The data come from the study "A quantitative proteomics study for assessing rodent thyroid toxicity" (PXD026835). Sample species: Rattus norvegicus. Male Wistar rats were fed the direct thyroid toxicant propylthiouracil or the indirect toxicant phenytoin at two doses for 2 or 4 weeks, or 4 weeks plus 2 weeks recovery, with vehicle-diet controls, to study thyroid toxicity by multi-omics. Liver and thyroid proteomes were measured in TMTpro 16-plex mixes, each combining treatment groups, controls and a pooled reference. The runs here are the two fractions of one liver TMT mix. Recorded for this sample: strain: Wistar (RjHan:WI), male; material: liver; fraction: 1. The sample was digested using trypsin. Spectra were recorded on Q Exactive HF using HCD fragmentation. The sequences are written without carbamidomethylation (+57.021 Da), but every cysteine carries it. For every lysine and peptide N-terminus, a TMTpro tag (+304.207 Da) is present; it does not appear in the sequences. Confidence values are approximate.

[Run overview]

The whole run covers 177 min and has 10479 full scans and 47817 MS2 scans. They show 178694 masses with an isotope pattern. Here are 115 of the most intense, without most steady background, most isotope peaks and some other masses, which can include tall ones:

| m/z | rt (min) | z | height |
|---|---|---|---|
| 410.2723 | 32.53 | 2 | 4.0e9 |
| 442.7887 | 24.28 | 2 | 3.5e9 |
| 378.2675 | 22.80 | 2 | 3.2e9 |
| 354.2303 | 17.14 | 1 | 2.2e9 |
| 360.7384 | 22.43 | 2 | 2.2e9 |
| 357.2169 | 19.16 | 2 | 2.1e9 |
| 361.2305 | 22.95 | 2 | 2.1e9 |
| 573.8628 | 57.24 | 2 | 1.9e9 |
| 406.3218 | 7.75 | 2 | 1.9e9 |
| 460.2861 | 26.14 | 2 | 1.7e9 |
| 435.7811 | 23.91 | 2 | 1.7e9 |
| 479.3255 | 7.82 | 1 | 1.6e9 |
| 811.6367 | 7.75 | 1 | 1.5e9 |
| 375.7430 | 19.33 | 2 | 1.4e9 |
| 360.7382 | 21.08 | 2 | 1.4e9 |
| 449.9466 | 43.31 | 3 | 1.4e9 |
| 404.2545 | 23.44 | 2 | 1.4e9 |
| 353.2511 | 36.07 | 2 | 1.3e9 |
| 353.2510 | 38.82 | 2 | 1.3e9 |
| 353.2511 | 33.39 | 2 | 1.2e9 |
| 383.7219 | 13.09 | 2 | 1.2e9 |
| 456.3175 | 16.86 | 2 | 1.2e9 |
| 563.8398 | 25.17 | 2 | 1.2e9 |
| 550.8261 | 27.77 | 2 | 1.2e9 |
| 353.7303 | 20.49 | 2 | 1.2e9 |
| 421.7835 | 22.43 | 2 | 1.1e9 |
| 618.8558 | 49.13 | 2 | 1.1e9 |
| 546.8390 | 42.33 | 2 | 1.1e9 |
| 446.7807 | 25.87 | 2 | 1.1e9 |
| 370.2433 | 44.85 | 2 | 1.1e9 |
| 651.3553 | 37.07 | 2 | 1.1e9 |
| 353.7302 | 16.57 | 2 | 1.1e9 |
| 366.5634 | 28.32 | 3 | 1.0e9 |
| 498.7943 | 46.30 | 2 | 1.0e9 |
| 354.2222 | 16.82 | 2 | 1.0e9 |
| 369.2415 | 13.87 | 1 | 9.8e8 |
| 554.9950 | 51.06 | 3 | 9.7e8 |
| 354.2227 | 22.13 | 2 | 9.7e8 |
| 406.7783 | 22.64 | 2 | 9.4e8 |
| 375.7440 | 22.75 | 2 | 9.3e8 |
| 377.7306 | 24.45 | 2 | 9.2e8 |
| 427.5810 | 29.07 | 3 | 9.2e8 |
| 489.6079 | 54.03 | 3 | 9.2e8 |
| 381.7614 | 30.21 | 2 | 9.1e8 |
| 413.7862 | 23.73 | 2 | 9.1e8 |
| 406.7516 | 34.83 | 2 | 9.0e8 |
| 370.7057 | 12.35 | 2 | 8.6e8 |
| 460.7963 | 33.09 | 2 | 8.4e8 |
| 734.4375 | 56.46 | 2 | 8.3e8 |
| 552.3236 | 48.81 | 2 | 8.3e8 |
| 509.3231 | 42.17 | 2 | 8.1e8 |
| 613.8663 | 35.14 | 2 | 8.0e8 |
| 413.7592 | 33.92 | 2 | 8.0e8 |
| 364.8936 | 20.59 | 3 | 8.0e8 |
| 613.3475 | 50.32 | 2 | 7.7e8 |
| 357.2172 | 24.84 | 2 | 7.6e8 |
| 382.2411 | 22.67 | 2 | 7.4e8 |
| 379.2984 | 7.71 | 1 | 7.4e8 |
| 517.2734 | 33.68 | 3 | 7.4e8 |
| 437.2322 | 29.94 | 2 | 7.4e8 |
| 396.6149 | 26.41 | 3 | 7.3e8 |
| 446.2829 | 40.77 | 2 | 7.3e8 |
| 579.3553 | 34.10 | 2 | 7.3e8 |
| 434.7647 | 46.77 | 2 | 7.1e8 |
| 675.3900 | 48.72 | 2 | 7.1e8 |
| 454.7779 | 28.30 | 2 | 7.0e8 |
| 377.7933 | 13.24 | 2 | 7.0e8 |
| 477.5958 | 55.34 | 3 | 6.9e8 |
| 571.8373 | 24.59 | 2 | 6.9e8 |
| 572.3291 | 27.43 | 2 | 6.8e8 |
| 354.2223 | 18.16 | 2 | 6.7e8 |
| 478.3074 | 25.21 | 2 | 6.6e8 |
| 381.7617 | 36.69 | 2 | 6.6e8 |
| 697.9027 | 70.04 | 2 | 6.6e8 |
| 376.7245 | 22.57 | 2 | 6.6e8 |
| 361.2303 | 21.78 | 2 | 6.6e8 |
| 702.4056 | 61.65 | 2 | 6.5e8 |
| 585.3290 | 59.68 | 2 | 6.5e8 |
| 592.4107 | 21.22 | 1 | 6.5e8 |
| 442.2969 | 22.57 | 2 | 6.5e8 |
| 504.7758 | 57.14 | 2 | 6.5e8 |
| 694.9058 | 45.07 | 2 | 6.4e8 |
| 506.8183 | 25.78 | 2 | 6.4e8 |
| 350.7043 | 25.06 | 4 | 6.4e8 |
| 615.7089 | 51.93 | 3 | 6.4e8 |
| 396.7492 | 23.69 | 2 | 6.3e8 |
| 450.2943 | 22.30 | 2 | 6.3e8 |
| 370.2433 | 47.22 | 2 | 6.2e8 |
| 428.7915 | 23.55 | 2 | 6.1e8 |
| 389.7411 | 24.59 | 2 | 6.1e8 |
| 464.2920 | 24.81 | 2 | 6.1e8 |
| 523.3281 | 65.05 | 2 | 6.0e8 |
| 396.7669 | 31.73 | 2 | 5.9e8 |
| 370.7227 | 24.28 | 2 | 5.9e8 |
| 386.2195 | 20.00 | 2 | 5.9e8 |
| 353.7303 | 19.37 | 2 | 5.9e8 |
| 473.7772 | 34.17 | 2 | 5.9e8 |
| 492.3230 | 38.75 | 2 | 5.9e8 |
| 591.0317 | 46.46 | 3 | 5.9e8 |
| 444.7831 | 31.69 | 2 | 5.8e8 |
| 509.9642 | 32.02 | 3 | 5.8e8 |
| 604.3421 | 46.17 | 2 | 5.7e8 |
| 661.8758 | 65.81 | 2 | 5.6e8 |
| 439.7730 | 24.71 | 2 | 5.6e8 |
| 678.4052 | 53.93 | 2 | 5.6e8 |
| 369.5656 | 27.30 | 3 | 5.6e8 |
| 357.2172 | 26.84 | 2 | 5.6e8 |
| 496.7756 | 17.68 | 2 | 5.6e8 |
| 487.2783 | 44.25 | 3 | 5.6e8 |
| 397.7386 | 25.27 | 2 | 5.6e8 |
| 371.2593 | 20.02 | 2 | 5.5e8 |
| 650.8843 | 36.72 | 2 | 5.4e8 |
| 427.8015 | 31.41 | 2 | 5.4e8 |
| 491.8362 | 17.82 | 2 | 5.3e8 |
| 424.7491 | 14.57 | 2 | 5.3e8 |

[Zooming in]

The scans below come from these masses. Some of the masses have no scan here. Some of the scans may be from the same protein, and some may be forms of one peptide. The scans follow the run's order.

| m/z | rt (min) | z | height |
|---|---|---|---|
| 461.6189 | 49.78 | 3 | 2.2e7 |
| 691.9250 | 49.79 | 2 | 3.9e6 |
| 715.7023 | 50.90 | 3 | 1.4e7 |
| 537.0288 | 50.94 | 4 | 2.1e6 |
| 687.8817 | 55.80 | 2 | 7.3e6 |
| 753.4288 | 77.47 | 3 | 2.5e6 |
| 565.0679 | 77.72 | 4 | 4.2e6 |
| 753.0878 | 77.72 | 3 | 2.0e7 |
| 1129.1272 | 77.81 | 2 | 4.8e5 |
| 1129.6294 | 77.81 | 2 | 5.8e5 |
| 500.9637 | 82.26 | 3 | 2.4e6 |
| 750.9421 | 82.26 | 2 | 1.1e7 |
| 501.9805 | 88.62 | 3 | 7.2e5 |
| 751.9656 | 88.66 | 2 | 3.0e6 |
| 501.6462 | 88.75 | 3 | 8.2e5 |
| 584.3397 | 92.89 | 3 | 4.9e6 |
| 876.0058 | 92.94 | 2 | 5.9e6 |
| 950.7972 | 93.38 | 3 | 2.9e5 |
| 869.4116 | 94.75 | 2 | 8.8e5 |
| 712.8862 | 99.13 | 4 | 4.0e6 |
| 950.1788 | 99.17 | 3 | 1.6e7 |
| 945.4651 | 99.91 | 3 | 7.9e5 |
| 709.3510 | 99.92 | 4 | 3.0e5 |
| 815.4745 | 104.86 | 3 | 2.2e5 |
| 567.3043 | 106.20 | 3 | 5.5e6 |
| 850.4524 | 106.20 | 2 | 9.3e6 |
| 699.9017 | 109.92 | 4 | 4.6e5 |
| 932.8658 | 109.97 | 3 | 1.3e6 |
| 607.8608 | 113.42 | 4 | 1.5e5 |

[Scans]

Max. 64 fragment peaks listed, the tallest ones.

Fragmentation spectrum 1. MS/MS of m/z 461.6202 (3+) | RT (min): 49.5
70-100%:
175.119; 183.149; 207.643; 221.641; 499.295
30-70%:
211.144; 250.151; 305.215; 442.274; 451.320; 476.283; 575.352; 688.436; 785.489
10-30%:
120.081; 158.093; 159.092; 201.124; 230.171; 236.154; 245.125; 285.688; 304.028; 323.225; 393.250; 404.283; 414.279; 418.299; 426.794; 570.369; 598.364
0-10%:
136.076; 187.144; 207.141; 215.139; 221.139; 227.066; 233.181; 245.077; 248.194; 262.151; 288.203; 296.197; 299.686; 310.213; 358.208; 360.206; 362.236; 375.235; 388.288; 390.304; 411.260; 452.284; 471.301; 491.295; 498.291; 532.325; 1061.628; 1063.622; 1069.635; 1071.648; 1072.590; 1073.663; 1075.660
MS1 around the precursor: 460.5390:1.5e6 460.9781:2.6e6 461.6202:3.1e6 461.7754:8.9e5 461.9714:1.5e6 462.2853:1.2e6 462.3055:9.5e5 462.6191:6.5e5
Candidate: HGVPLVTISR, 99%
Source protein: Dihydropyrimidinase (Dpys, Q63150) (or a close relative)
Explained peaks:
158.093 → y1-NH3
175.119 → y1
183.149 → PL-CO internal
187.144 → TI-CO internal
201.124 → VT internal
211.144 → PL internal
215.139 → TI internal
221.641 → b1^2+
245.125 → y2-NH3
250.151 → b2^2+
262.151 → y2
299.686 → b3^2+
305.215 → whole tag
310.213 → VPL internal
358.208 → y3-NH3
375.235 → y3
393.250 → y7^2+
411.260 → PLVT internal
414.279 → a1
442.274 → b1
476.283 → y4
499.295 → b2
570.369 → a3
575.352 → y5
598.364 → b3
688.436 → y6
785.489 → y7

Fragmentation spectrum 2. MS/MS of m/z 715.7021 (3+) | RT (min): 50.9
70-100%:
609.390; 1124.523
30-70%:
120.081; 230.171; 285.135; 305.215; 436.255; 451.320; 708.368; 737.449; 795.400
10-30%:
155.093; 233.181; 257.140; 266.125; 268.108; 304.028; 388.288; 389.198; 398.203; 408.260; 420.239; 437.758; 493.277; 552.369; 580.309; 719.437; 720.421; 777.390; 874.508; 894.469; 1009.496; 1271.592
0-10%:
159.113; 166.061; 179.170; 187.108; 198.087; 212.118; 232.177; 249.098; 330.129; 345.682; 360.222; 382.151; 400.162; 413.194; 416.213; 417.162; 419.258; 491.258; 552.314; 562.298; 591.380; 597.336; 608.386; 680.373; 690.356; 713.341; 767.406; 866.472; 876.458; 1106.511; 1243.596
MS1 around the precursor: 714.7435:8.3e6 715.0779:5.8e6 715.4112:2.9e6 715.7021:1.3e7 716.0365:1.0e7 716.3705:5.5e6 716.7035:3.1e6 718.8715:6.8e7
Candidate: MGSQSVDDFHQGTK, 99%
Source protein: Dihydropyrimidinase (Dpys, Q63150)
Explained peaks:
120.081 → imm. F
159.113 → SV-CO internal
187.108 → SV internal
257.140 → FH-CO internal
266.125 → HQ internal
285.135 → FH internal
305.215 → whole tag
330.129 → VDD internal
360.222 → y4-H2O^2+
400.162 → DFH internal
408.260 → a1
413.194 → FHQ internal
417.162 → SVDD internal
436.255 → b1
437.758 → y5^2+
451.320 → y1
493.277 → b2
552.314 → a3
552.369 → y2
562.298 → b3-H2O
580.309 → b3
591.380 → y3-H2O
609.390 → y3
680.373 → a4
690.356 → b4-H2O
708.368 → b4
719.437 → y4-H2O
720.421 → y4-NH3
737.449 → y4
767.406 → a5
777.390 → b5-H2O
795.400 → b5
866.472 → a6
874.508 → y5
876.458 → b6-H2O
894.469 → b6
1009.496 → b7
1106.511 → b8-H2O
1124.523 → b8
1243.596 → a9
1271.592 → b9

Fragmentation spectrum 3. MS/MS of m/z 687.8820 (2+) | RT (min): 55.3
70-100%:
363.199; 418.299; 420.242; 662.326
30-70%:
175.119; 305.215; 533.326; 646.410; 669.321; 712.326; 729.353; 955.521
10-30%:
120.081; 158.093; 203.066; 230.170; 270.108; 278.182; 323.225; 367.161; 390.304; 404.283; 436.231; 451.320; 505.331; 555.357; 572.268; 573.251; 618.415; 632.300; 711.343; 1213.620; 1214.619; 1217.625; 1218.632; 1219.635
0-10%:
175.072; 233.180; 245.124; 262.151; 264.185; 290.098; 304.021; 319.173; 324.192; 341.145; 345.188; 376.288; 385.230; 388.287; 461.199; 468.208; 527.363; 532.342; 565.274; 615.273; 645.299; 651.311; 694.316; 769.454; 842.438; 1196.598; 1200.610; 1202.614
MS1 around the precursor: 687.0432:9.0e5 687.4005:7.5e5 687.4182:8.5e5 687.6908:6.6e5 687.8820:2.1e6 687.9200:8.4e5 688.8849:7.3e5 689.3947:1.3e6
Candidate: DLLPPGDTSR, 99%
Source protein: Dihydropyrimidinase (Dpys, Q63150)
Explained peaks:
158.093 → y1-NH3
175.119 → y1
245.124 → y2-NH3
262.151 → y2
270.108 → PGD internal
305.215 → whole tag
345.188 → y3-H2O
363.199 → y3
367.161 → PPGD internal
420.242 → b1
461.199 → y4-NH3
468.208 → PPGDT internal
505.331 → a2
533.326 → b2
615.273 → y6-NH3
618.415 → a3
632.300 → y6
646.410 → b3
711.343 → y7-H2O
712.326 → y7-NH3
729.353 → y7
842.438 → y8
955.521 → y9

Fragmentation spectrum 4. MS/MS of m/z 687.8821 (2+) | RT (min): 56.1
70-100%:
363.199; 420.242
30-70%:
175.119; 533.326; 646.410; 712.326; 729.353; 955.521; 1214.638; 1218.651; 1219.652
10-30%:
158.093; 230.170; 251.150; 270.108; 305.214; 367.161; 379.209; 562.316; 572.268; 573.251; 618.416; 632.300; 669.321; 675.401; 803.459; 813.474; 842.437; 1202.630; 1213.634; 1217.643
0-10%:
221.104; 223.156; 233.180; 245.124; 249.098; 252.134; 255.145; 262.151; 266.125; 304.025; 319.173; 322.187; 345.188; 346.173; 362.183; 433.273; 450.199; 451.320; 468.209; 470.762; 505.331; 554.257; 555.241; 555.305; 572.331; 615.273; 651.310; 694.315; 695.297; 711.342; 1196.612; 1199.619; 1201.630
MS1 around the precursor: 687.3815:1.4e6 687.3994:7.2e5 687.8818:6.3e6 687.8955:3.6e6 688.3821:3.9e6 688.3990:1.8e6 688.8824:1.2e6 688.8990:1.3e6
The same precursor as scan 3. Shared peaks include that scan's b3, y1, y2, y3, y6, y7, y8 and y9.
Candidate: DLLPPGDTSR, 99%
Source protein: Dihydropyrimidinase (Dpys, Q63150)
Explained peaks:
158.093 → y1-NH3
175.119 → y1
245.124 → y2-NH3
252.134 → PPG internal
262.151 → y2
270.108 → PGD internal
305.214 → whole tag
345.188 → y3-H2O
346.173 → y3-NH3
363.199 → y3
367.161 → PPGD internal
420.242 → b1
468.209 → PPGDT internal
505.331 → a2
533.326 → b2
555.241 → PPGDTS internal
615.273 → y6-NH3
618.416 → a3
632.300 → y6
646.410 → b3
711.342 → y7-H2O
712.326 → y7-NH3
729.353 → y7
842.437 → y8
955.521 → y9

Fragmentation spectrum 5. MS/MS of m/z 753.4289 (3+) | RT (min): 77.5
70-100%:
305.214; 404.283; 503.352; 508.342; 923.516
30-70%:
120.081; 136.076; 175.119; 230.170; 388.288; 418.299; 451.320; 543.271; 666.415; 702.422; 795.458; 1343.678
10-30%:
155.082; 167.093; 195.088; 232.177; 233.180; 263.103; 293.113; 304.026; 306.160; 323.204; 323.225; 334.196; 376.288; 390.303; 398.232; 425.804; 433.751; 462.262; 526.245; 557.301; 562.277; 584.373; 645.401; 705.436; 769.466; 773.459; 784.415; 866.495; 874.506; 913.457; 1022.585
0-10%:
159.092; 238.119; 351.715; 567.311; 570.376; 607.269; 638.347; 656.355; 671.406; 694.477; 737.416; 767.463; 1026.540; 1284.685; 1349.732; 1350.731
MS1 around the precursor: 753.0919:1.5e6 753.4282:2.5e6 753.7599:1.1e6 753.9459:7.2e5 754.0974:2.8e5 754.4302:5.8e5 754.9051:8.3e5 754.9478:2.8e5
Candidate: VVYEAGVFDVTAGHGK as its M+1 isotope, 90%
Source protein: Dihydropyrimidinase (Dpys, Q63150)
Explained peaks:
120.081 → imm. F
136.076 → imm. Y
167.093 → GH-CO internal
195.088 → GH internal
263.103 → FD internal
293.113 → YE internal
305.214 → whole tag
323.204 → y3^2+
351.715 → y4^2+
376.288 → a1
404.283 → b1
451.320 → y1
503.352 → b2
508.342 → y2
645.401 → y3
666.415 → b3
702.422 → y4
767.463 → a4
773.459 → y5
795.458 → b4
866.495 → b5
874.506 → y6
923.516 → b6
1022.585 → b7
1284.685 → b9

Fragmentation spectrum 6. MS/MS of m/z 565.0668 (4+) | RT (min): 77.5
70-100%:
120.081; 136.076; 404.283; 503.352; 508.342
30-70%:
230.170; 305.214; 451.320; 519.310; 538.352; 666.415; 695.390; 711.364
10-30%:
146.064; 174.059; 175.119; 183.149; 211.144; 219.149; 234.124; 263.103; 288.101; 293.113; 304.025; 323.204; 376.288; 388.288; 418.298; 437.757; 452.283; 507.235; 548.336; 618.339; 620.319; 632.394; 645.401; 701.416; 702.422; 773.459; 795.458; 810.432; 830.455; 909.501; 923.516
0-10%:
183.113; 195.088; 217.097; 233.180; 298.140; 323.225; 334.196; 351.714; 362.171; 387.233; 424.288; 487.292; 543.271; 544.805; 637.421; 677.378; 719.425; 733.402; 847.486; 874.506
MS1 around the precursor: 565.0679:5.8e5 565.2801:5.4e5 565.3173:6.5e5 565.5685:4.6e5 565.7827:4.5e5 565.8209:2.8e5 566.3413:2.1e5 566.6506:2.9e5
Candidate: VVYEAGVFDVTAGHGK, 99%
Source protein: Dihydropyrimidinase (Dpys, Q63150)
Explained peaks:
120.081 → imm. F
136.076 → imm. Y
195.088 → GH internal
263.103 → FD internal
293.113 → YE internal
305.214 → whole tag
323.204 → y3^2+
351.714 → y4^2+
362.171 → VFD internal
376.288 → a1
387.233 → y5^2+
404.283 → b1
437.757 → y6^2+
451.320 → y1
487.292 → y7^2+
503.352 → b2
508.342 → y2
544.805 → y8^2+
618.339 → y9^2+
645.401 → y3
666.415 → b3
702.422 → y4
773.459 → y5
795.458 → b4
874.506 → y6
923.516 → b6

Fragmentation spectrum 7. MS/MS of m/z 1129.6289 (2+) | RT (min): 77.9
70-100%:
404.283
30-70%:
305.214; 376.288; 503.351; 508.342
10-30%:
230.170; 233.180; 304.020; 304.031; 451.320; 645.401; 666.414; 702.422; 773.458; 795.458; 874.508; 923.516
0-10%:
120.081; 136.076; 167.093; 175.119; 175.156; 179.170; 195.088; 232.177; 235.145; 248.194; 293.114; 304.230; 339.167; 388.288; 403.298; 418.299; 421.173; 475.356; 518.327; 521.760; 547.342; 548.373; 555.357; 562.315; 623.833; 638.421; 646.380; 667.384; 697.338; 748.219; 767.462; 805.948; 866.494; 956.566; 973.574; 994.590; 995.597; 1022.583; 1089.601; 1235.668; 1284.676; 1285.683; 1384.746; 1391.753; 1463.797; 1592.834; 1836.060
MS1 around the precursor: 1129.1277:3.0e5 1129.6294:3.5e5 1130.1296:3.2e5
Candidate: VVYEAGVFDVTAGHGK as its M+1 isotope, 99%
Source protein: Dihydropyrimidinase (Dpys, Q63150)
Explained peaks:
120.081 → imm. F
136.076 → imm. Y
167.093 → GH-CO internal
195.088 → GH internal
293.114 → YE internal
305.214 → whole tag
376.288 → a1
404.283 → b1
421.173 → YEAG internal
451.320 → y1
475.356 → a2
503.351 → b2
508.342 → y2
638.421 → a3
645.401 → y3
666.414 → b3
702.422 → y4
767.462 → a4
773.458 → y5
795.458 → b4
866.494 → b5
874.508 → y6
923.516 → b6
973.574 → y7
994.590 → a7
995.597 → a7 isotope
1022.583 → b7
1235.668 → y9
1284.676 → b9
1285.683 → b9 isotope
1391.753 → y11

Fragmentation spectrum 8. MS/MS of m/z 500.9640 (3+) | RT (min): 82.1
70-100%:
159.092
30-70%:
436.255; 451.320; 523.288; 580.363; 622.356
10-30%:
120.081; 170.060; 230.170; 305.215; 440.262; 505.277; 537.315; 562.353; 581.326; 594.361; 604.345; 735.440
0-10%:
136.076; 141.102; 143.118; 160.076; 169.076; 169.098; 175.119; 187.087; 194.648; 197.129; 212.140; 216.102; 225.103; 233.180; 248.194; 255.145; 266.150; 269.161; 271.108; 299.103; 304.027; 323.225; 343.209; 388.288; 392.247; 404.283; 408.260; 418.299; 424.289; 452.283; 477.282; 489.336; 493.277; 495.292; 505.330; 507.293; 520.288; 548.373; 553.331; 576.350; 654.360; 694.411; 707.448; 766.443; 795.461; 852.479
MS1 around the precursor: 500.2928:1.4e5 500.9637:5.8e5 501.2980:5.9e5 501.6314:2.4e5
Candidate: MSVIWEK, 99%
Source protein: Dihydropyrimidinase (Dpys, Q63150)
Explained peaks:
159.092 → imm. W
305.215 → whole tag
408.260 → a1
436.255 → b1
451.320 → y1
495.292 → prec-NH3^3+
505.277 → b2-H2O
523.288 → b2
562.353 → y2-H2O
580.363 → y2
594.361 → a3
604.345 → b3-H2O
622.356 → b3
707.448 → a4
735.440 → b4
766.443 → y3

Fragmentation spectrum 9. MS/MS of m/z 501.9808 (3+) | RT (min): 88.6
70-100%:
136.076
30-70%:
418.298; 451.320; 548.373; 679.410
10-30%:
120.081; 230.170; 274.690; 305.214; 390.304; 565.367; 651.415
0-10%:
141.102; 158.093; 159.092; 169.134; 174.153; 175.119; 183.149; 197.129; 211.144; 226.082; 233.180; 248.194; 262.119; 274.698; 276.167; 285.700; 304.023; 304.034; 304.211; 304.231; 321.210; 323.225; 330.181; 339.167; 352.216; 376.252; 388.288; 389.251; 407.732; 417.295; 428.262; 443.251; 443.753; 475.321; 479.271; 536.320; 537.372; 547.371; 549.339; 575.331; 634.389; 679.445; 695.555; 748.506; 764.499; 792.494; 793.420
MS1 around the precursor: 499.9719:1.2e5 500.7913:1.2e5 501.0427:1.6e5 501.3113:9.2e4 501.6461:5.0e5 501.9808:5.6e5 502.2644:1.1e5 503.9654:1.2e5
Candidate: IFNLYPK as its M+1 isotope, 98%
Source protein: Dihydropyrimidinase (Dpys, Q63150)
Explained peaks:
120.081 → imm. F
136.076 → imm. Y
262.119 → FN internal
274.690 → y2^2+
305.214 → whole tag
390.304 → a1
418.298 → b1
451.320 → y1
537.372 → a2
548.373 → y2
565.367 → b2
651.415 → a3
679.410 → b3
764.499 → a4
792.494 → b4

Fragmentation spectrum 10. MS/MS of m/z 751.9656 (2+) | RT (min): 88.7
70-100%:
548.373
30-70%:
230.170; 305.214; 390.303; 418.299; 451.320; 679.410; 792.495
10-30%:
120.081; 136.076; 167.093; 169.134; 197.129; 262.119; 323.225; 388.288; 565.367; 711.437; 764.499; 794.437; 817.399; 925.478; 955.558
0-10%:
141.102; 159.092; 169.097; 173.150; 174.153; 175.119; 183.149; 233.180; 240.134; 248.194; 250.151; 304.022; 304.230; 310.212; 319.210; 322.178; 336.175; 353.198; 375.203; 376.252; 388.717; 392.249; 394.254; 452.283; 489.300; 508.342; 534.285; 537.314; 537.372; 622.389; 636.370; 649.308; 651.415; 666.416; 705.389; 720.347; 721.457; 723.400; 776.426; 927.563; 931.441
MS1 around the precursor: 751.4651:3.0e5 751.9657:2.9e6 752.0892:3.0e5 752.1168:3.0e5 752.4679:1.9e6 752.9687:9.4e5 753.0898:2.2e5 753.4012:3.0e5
Candidate: IFNLYPK, 99%
Source protein: Dihydropyrimidinase (Dpys, Q63150)
Explained peaks:
120.081 → imm. F
136.076 → imm. Y
262.119 → FN internal
305.214 → whole tag
375.203 → FNL internal
390.303 → a1
418.299 → b1
451.320 → y1
537.372 → a2
548.373 → y2
565.367 → b2
651.415 → a3
679.410 → b3
711.437 → y3
764.499 → a4
792.495 → b4
927.563 → a5
955.558 → b5

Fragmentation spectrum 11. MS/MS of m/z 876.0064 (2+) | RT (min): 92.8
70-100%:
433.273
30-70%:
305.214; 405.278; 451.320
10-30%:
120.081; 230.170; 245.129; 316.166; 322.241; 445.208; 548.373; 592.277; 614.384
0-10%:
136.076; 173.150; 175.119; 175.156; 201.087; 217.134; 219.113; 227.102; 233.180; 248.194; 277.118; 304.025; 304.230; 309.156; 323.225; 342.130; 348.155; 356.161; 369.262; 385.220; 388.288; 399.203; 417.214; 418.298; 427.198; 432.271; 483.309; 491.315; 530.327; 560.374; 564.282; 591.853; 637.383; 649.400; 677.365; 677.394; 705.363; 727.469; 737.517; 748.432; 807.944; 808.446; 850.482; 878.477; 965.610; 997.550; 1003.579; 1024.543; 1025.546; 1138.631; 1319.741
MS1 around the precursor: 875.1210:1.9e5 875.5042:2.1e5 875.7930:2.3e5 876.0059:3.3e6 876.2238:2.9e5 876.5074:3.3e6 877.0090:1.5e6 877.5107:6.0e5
Candidate: QPFAEFIYK, 99%
Source protein: Dihydropyrimidinase (Dpys, Q63150)
Explained peaks:
120.081 → imm. F
136.076 → imm. Y
201.087 → AE internal
217.134 → PF-CO internal
219.113 → FA internal
245.129 → PF internal
277.118 → EF internal
305.214 → whole tag
316.166 → PFA internal
348.155 → FAE internal
405.278 → a1
433.273 → b1
445.208 → PFAE internal
451.320 → y1
530.327 → b2
592.277 → PFAEF internal
614.384 → y2
649.400 → a3
677.394 → b3
705.363 → PFAEFI internal
727.469 → y3
748.432 → b4
1003.579 → y5
1024.543 → b6

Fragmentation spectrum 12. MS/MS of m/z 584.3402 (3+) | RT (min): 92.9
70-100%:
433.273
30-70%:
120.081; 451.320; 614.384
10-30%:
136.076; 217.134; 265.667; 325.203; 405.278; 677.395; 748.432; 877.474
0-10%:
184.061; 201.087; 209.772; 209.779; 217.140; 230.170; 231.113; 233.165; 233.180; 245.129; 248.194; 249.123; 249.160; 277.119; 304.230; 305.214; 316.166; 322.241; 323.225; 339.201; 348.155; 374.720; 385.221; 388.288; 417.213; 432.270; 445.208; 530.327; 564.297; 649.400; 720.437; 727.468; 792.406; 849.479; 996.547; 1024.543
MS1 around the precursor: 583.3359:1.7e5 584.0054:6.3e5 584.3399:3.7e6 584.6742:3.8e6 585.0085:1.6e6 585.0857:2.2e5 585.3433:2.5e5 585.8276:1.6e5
The same neutral mass as scan 11, at another charge and at about the same time. Recurring here: that scan's b1, b2, b3, b4, b6, y1, y2 and y3.
Candidate: QPFAEFIYK, 99%
Source protein: Dihydropyrimidinase (Dpys, Q63150)
Explained peaks:
120.081 → imm. F
136.076 → imm. Y
201.087 → AE internal
217.134 → PF-CO internal
245.129 → PF internal
249.123 → EF-CO internal
277.119 → EF internal
305.214 → whole tag
316.166 → PFA internal
348.155 → FAE internal
405.278 → a1
433.273 → b1
445.208 → PFAE internal
451.320 → y1
530.327 → b2
614.384 → y2
649.400 → a3
677.395 → b3
720.437 → a4
727.468 → y3
748.432 → b4
849.479 → a5
877.474 → b5
996.547 → a6
1024.543 → b6

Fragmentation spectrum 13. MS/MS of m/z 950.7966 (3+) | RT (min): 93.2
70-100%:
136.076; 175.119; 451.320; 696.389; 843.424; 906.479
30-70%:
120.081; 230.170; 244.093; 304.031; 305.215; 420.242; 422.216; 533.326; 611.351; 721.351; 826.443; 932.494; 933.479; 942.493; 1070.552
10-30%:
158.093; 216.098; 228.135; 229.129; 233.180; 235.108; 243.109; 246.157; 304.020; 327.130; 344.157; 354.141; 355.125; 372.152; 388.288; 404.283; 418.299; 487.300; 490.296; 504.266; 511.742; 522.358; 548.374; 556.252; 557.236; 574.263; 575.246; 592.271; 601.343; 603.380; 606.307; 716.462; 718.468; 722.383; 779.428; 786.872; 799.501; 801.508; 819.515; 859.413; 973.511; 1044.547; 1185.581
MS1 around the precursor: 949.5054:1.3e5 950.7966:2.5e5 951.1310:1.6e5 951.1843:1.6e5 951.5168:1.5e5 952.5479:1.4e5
Candidate: DLYM[Oxidation]VQDQQMYAAFSQCK, 99%
Source protein: Dihydropyrimidinase (Dpys, Q63150)
Explained peaks:
120.081 → imm. F
136.076 → imm. Y
305.215 → whole tag
372.152 → QDQ internal
420.242 → b1
451.320 → y1
533.326 → b2
611.351 → y2
696.389 → b3
722.383 → y3-NH3
779.428 → b4-CH4SO
826.443 → y4
843.424 → b4
942.493 → b5
973.511 → y5
1044.547 → y6
1070.552 → b6
1185.581 → b7

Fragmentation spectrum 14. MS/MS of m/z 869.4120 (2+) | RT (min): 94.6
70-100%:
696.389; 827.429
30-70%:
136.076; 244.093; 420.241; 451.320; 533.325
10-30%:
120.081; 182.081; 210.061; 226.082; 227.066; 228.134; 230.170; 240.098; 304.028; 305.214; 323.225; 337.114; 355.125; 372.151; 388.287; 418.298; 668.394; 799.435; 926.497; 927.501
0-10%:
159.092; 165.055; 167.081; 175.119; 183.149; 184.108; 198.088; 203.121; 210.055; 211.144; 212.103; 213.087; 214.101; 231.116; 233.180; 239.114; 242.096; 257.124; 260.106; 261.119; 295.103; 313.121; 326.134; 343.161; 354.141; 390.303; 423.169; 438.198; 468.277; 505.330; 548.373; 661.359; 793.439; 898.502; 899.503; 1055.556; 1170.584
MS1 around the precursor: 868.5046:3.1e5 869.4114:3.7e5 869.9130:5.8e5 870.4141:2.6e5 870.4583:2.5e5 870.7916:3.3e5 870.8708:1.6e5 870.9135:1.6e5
Against scan 13, this peptide measures about 1112.56 Da lighter. Recurring here: scan 13's b1, b2 and b3.
Candidate: DLYMVQDQQMY, 99%
Source protein: Dihydropyrimidinase (Dpys, Q63150)
Explained peaks:
136.076 → imm. Y
182.081 → y1
203.121 → MV-CO internal
228.134 → VQ internal
231.116 → MV internal
244.093 → QD internal
257.124 → QQ internal
260.106 → QM internal
305.214 → whole tag
313.121 → y2
343.161 → VQD internal
372.151 → QDQ internal
420.241 → b1
423.169 → y3-H2O
505.330 → a2
533.325 → b2
668.394 → a3
696.389 → b3
799.435 → a4
827.429 → b4
898.502 → a5
926.497 → b5

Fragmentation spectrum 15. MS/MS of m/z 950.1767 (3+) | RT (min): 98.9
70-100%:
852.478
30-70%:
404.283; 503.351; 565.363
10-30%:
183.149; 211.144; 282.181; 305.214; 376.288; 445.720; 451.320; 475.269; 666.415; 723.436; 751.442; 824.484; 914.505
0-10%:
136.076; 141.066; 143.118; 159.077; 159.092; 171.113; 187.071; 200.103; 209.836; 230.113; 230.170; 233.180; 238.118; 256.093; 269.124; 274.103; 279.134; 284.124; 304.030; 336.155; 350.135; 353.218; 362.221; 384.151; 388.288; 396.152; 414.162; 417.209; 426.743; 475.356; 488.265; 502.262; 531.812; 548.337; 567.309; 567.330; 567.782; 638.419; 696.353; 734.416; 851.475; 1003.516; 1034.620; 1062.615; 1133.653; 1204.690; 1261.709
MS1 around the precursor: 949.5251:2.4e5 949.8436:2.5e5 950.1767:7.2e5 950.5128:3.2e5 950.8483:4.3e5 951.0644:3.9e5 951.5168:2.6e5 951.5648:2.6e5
Candidate: VVYGEPIAAGLGTDGTQYWNK as its M+1 isotope, 95%
Source protein: Dihydropyrimidinase (Dpys, Q63150)
Explained peaks:
136.076 → imm. Y
141.066 → GT-H2O internal
143.118 → GL-CO internal
159.077 → GT internal
159.092 → imm. W
171.113 → GL internal
183.149 → PI-CO internal
187.071 → GE internal
200.103 → AAG internal
211.144 → PI internal
230.113 → TQ internal
256.093 → GTD-H2O internal
274.103 → GTD internal
282.181 → PIA internal
284.124 → GEP internal
305.214 → whole tag
350.135 → YGE internal
353.218 → PIAA internal
376.288 → a1
404.283 → b1
451.320 → y1
475.356 → a2
503.351 → b2
548.337 → y2-NH3
565.363 → y2
638.419 → a3
666.415 → b3
723.436 → b4
734.416 → y3-NH3
751.442 → y3
824.484 → a5
852.478 → b5
914.505 → y4
1034.620 → a7
1062.615 → b7
1133.653 → b8
1204.690 → b9
1261.709 → b10

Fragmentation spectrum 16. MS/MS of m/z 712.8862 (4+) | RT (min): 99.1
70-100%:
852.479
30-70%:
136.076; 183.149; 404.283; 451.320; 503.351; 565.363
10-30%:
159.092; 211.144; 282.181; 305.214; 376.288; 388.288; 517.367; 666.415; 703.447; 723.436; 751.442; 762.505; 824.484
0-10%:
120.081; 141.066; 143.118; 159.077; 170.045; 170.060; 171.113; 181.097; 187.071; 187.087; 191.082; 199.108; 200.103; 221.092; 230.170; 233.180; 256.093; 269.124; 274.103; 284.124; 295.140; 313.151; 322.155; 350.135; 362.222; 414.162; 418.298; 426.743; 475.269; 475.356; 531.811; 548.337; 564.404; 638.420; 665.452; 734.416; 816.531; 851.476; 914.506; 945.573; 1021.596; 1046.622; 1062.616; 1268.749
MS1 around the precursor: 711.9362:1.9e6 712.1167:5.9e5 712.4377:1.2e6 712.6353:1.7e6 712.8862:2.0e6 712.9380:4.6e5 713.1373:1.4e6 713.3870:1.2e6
Candidate: VVYGEPIAAGLGTDGTQYWNK as its M+1 isotope, 99%
Source protein: Dihydropyrimidinase (Dpys, Q63150)
Explained peaks:
136.076 → imm. Y
141.066 → GT-H2O internal
143.118 → GL-CO internal
159.077 → GT internal
159.092 → imm. W
171.113 → GL internal
183.149 → PI-CO internal
187.071 → GE internal
200.103 → AAG internal
211.144 → PI internal
221.092 → YG internal
256.093 → GTD-H2O internal
274.103 → GTD internal
282.181 → PIA internal
284.124 → GEP internal
305.214 → whole tag
350.135 → YGE internal
376.288 → a1
404.283 → b1
451.320 → y1
475.356 → a2
503.351 → b2
548.337 → y2-NH3
565.363 → y2
638.420 → a3
666.415 → b3
723.436 → b4
734.416 → y3-NH3
751.442 → y3
824.484 → a5
852.479 → b5
914.506 → y4
1062.616 → b7

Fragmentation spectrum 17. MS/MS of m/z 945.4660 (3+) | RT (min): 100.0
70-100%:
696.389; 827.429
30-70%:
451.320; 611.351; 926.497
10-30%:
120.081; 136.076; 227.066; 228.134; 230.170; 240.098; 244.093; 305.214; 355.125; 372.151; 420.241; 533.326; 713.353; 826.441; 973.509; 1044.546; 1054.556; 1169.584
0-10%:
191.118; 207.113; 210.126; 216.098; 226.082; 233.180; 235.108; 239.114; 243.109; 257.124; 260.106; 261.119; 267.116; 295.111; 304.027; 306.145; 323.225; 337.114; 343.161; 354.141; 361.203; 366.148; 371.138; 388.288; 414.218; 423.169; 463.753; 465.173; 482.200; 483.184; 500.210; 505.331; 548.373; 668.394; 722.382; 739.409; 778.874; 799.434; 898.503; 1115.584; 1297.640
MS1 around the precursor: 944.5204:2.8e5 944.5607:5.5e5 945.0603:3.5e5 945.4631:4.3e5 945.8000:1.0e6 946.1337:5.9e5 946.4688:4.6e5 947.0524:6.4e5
Relative to scan 13, the neutral mass is about 15.99 Da lighter. Shared peaks include scan 13's b1, b2, b3, y1, y2, y4, y5 and y6. Moved by the same mass: scan 13's b4 to 827.429, b5 to 926.497, b6 to 1054.556, b7 to 1169.584.
Candidate: DLYMVQDQQMYAAFSQCK, 99%
Source protein: Dihydropyrimidinase (Dpys, Q63150)
Explained peaks:
120.081 → imm. F
136.076 → imm. Y
207.113 → YA-CO internal
216.098 → SQ internal
228.134 → VQ internal
235.108 → YA internal
244.093 → QD internal
257.124 → QQ internal
260.106 → QM internal
267.116 → YM-CO internal
295.111 → YM internal
305.214 → whole tag
306.145 → YAA internal
343.161 → VQD internal
366.148 → MYA internal
372.151 → QDQ internal
420.241 → b1
423.169 → QMY internal
451.320 → y1
500.210 → QDQQ internal
505.331 → a2
533.326 → b2
611.351 → y2
668.394 → a3
696.389 → b3
722.382 → y3-NH3
739.409 → y3
799.434 → a4
826.441 → y4
827.429 → b4
898.503 → a5
926.497 → b5
973.509 → y5
1044.546 → y6
1054.556 → b6
1115.584 → y7
1169.584 → b7
1297.640 → b8

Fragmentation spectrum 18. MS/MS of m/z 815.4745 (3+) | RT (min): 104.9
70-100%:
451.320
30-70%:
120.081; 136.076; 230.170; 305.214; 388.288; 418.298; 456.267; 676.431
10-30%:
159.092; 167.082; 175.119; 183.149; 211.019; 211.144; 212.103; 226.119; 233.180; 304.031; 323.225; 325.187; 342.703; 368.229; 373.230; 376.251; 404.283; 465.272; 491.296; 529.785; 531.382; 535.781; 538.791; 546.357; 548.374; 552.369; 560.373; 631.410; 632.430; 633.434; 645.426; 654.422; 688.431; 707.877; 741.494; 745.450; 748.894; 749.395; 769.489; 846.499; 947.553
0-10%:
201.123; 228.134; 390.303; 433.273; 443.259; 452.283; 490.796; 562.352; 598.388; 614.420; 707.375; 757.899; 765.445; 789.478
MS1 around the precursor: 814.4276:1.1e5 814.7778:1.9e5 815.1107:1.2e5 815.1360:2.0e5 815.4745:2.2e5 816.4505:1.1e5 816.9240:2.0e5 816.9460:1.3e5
Candidate: AALAGGTTM[Oxidation]IIDFAIPQK as its M+2 isotope, 99%
Source protein: Dihydropyrimidinase (Dpys, Q63150)
Explained peaks:
120.081 → imm. F
305.214 → whole tag
376.251 → b1
451.320 → y1
560.373 → b3
562.352 → y2-NH3
631.410 → b4
676.431 → y3
688.431 → b5
745.450 → b6
846.499 → b7
947.553 → b8

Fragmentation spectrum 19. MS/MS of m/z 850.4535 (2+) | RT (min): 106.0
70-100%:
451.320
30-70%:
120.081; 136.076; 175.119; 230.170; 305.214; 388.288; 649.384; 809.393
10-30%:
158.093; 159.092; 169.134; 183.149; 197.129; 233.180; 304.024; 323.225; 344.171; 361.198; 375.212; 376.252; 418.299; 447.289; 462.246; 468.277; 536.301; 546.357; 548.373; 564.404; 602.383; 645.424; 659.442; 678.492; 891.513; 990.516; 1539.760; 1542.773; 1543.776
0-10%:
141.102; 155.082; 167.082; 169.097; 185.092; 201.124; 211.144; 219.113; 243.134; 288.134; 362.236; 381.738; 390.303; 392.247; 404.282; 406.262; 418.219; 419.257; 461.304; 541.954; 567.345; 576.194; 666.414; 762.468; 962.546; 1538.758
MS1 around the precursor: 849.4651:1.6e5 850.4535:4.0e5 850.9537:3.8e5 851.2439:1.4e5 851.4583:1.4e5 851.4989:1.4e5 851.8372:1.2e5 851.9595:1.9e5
Candidate: GSSLIEAFETWR, 99%
Source protein: Dihydropyrimidinase (Dpys, Q63150)
Explained peaks:
120.081 → imm. F
158.093 → y1-NH3
159.092 → imm. W
175.119 → y1
305.214 → whole tag
344.171 → y2-NH3
361.198 → y2
362.236 → b1
462.246 → y3
536.301 → b3
649.384 → b4
762.468 → b5
809.393 → y6
891.513 → b6
962.546 → b7

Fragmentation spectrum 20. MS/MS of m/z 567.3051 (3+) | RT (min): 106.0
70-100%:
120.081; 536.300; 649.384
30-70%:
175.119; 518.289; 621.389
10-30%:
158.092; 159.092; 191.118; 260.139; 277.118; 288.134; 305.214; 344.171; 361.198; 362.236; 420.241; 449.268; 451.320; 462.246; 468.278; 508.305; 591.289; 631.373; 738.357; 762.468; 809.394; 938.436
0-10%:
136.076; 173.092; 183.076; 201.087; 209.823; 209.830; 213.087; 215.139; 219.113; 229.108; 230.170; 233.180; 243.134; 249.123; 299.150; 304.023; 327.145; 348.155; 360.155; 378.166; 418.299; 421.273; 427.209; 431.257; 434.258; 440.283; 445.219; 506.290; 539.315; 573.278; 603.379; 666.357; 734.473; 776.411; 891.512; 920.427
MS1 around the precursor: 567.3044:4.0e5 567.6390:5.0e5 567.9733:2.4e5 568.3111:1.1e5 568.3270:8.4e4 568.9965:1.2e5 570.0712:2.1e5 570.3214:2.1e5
Same neutral mass as scan 19, at another charge and at about the same time. Recurring here: scan 19's b3, b4, b5, b6, y1, y2, y3 and y6.
Candidate: GSSLIEAFETWR, 99%
Source protein: Dihydropyrimidinase (Dpys, Q63150)
Explained peaks:
120.081 → imm. F
158.092 → y1-NH3
159.092 → imm. W
173.092 → EA-CO internal
175.119 → y1
183.076 → EA-H2O internal
191.118 → AF-CO internal
201.087 → EA internal
215.139 → IE-CO internal
219.113 → AF internal
243.134 → IE internal
249.123 → FE-CO internal
260.139 → TW-CO internal
277.118 → FE internal
288.134 → TW internal
305.214 → whole tag
344.171 → y2-NH3
348.155 → EAF internal
360.155 → FET-H2O internal
361.198 → y2
362.236 → b1
378.166 → FET internal
421.273 → a2
431.257 → b2-H2O
445.219 → y3-NH3
449.268 → b2
462.246 → y3
508.305 → a3
518.289 → b3-H2O
536.300 → b3
573.278 → y4-H2O
591.289 → y4
621.389 → a4
631.373 → b4-H2O
649.384 → b4
734.473 → a5
738.357 → y5
762.468 → b5
809.394 → y6
891.512 → b6
920.427 → y7-H2O
938.436 → y7

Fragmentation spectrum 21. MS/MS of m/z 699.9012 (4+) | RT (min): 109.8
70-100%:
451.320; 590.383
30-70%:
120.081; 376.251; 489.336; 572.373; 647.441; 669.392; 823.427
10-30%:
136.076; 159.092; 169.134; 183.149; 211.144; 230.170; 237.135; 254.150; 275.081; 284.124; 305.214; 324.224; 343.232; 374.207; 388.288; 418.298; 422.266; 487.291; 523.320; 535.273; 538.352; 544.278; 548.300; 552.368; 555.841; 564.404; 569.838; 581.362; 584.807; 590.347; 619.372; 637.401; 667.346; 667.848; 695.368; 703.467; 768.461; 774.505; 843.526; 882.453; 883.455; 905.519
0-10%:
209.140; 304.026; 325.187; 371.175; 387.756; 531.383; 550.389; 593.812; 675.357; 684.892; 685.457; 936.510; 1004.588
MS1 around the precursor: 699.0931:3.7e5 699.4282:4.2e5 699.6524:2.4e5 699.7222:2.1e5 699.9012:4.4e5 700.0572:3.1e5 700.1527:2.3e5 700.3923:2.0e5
Candidate: AITIASAVNCPLYIVHVMSK as its M+1 isotope, 95%
Source protein: Dihydropyrimidinase (Dpys, Q63150)
Explained peaks:
136.076 → imm. Y
305.214 → whole tag
371.175 → CPL internal
374.207 → PLY internal
376.251 → b1
451.320 → y1
487.291 → PLYI internal
489.336 → b2
538.352 → y2
572.373 → b3-H2O
590.383 → b3
669.392 → y3
685.457 → b4-H2O
703.467 → b4
768.461 → y4
774.505 → b5
843.526 → b6-H2O
905.519 → y5
1004.588 → y6

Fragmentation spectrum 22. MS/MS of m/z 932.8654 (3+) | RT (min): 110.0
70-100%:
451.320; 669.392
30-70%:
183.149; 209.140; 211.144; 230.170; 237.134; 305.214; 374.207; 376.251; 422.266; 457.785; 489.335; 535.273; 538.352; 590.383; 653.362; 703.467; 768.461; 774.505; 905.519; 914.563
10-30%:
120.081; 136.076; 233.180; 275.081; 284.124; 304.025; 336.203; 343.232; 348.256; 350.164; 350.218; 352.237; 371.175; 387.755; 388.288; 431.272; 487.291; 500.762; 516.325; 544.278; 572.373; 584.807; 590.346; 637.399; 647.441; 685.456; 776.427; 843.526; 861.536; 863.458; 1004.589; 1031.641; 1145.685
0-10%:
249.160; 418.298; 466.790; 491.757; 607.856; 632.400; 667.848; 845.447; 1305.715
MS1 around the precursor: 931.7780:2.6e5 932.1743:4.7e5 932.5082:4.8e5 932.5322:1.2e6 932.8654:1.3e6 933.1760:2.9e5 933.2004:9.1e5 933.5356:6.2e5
Candidate: AITIASAVNCPLYIVHVMSK as its M+1 isotope, 99%
Source protein: Dihydropyrimidinase (Dpys, Q63150)
Explained peaks:
136.076 → imm. Y
183.149 → PL-CO internal
209.140 → VH-CO internal
211.144 → PL internal
237.134 → VH internal
275.081 → NC internal
305.214 → whole tag
336.203 → VHV internal
348.256 → a1
350.218 → IVH internal
371.175 → CPL internal
374.207 → PLY internal
376.251 → b1
451.320 → y1
487.291 → PLYI internal
489.335 → b2
538.352 → y2
572.373 → b3-H2O
590.383 → b3
669.392 → y3
685.456 → b4-H2O
703.467 → b4
768.461 → y4
774.505 → b5
843.526 → b6-H2O
861.536 → b6
905.519 → y5
914.563 → b7-H2O
1004.589 → y6
1031.641 → b8
1145.685 → b9
1305.715 → b10

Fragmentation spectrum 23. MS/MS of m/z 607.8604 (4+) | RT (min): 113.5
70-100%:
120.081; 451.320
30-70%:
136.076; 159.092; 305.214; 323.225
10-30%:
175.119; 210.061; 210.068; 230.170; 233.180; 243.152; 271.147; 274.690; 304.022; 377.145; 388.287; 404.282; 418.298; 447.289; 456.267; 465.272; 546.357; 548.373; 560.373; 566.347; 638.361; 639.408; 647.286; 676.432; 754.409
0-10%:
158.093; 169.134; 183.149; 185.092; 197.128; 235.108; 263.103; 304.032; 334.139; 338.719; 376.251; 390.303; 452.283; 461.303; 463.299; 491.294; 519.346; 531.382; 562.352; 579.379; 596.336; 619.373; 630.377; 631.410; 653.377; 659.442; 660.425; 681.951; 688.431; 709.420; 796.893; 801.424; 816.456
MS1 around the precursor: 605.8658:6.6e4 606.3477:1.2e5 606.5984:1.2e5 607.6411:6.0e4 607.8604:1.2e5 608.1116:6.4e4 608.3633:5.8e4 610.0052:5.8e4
Candidate: AALAGGTTMIIDFAIPQK as its M+2 isotope, 80%
Source protein: Dihydropyrimidinase (Dpys, Q63150), if the peptide is right
Explained peaks:
120.081 → imm. F
305.214 → whole tag
334.139 → DFA internal
338.719 → y3^2+
376.251 → b1
447.289 → b2
451.320 → y1
560.373 → b3
562.352 → y2-NH3
579.379 → y2
631.410 → b4
676.432 → y3
688.431 → b5

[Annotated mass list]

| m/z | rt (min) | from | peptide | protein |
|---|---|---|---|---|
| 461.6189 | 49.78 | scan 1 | HGVPLVTISR | Dpys (or a close relative) |
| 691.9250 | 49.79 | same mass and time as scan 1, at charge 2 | HGVPLVTISR | Dpys (or a close relative) |
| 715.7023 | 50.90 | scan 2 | MGSQSVDDFHQGTK | Dpys |
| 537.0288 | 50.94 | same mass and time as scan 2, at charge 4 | MGSQSVDDFHQGTK | Dpys |
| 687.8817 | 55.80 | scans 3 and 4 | DLLPPGDTSR | Dpys |
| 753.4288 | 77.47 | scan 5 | VVYEAGVFDVTAGHGK as its M+1 isotope | Dpys |
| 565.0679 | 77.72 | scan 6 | VVYEAGVFDVTAGHGK | Dpys |
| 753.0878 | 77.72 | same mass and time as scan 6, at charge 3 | VVYEAGVFDVTAGHGK | Dpys |
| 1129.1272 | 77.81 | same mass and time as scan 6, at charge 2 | VVYEAGVFDVTAGHGK | Dpys |
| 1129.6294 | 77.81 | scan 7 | VVYEAGVFDVTAGHGK as its M+1 isotope | Dpys |
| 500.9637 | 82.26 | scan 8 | MSVIWEK | Dpys |
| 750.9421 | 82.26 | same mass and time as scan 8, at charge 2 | MSVIWEK | Dpys |
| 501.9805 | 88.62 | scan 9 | IFNLYPK as its M+1 isotope | Dpys |
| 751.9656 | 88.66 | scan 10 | IFNLYPK | Dpys |
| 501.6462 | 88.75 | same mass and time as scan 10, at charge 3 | IFNLYPK | Dpys |
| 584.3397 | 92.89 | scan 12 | QPFAEFIYK | Dpys |
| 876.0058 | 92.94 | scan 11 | QPFAEFIYK | Dpys |
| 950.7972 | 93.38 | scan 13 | DLYM[Oxidation]VQDQQMYAAFSQCK | Dpys |
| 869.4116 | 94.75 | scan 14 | DLYMVQDQQMY | Dpys |
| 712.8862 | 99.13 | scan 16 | VVYGEPIAAGLGTDGTQYWNK as its M+1 isotope | Dpys |
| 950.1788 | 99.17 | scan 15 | VVYGEPIAAGLGTDGTQYWNK as its M+1 isotope | Dpys |
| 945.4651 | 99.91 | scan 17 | DLYMVQDQQMYAAFSQCK | Dpys |
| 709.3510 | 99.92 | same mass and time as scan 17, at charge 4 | DLYMVQDQQMYAAFSQCK | Dpys |
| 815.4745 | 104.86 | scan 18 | AALAGGTTM[Oxidation]IIDFAIPQK as its M+2 isotope | Dpys |
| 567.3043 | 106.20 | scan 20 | GSSLIEAFETWR | Dpys |
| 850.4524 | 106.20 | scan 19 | GSSLIEAFETWR | Dpys |
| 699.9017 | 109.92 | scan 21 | AITIASAVNCPLYIVHVMSK as its M+1 isotope | Dpys |
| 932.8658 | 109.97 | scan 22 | AITIASAVNCPLYIVHVMSK as its M+1 isotope | Dpys |
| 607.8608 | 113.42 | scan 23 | AALAGGTTMIIDFAIPQK as its M+2 isotope (uncertain) | Dpys, if the peptide is right |

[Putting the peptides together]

- Scans 1, 2, 3, 4, 5, 6, 7, 8, 9, 10, 11, 12, 13, 14, 15, 16, 17, 18, 19, 20, 21 and 22: 13 peptides of Dihydropyrimidinase (Dpys, Q63150). These scans cover residues 38-47, 75-118, 166-183, 233-252, 267-287, 356-362, 385-391, 434-443, 446-461 and 466-474 of its 519 residues. 1 of the peptides could also come from a close relative. Scan 23 may belong here too.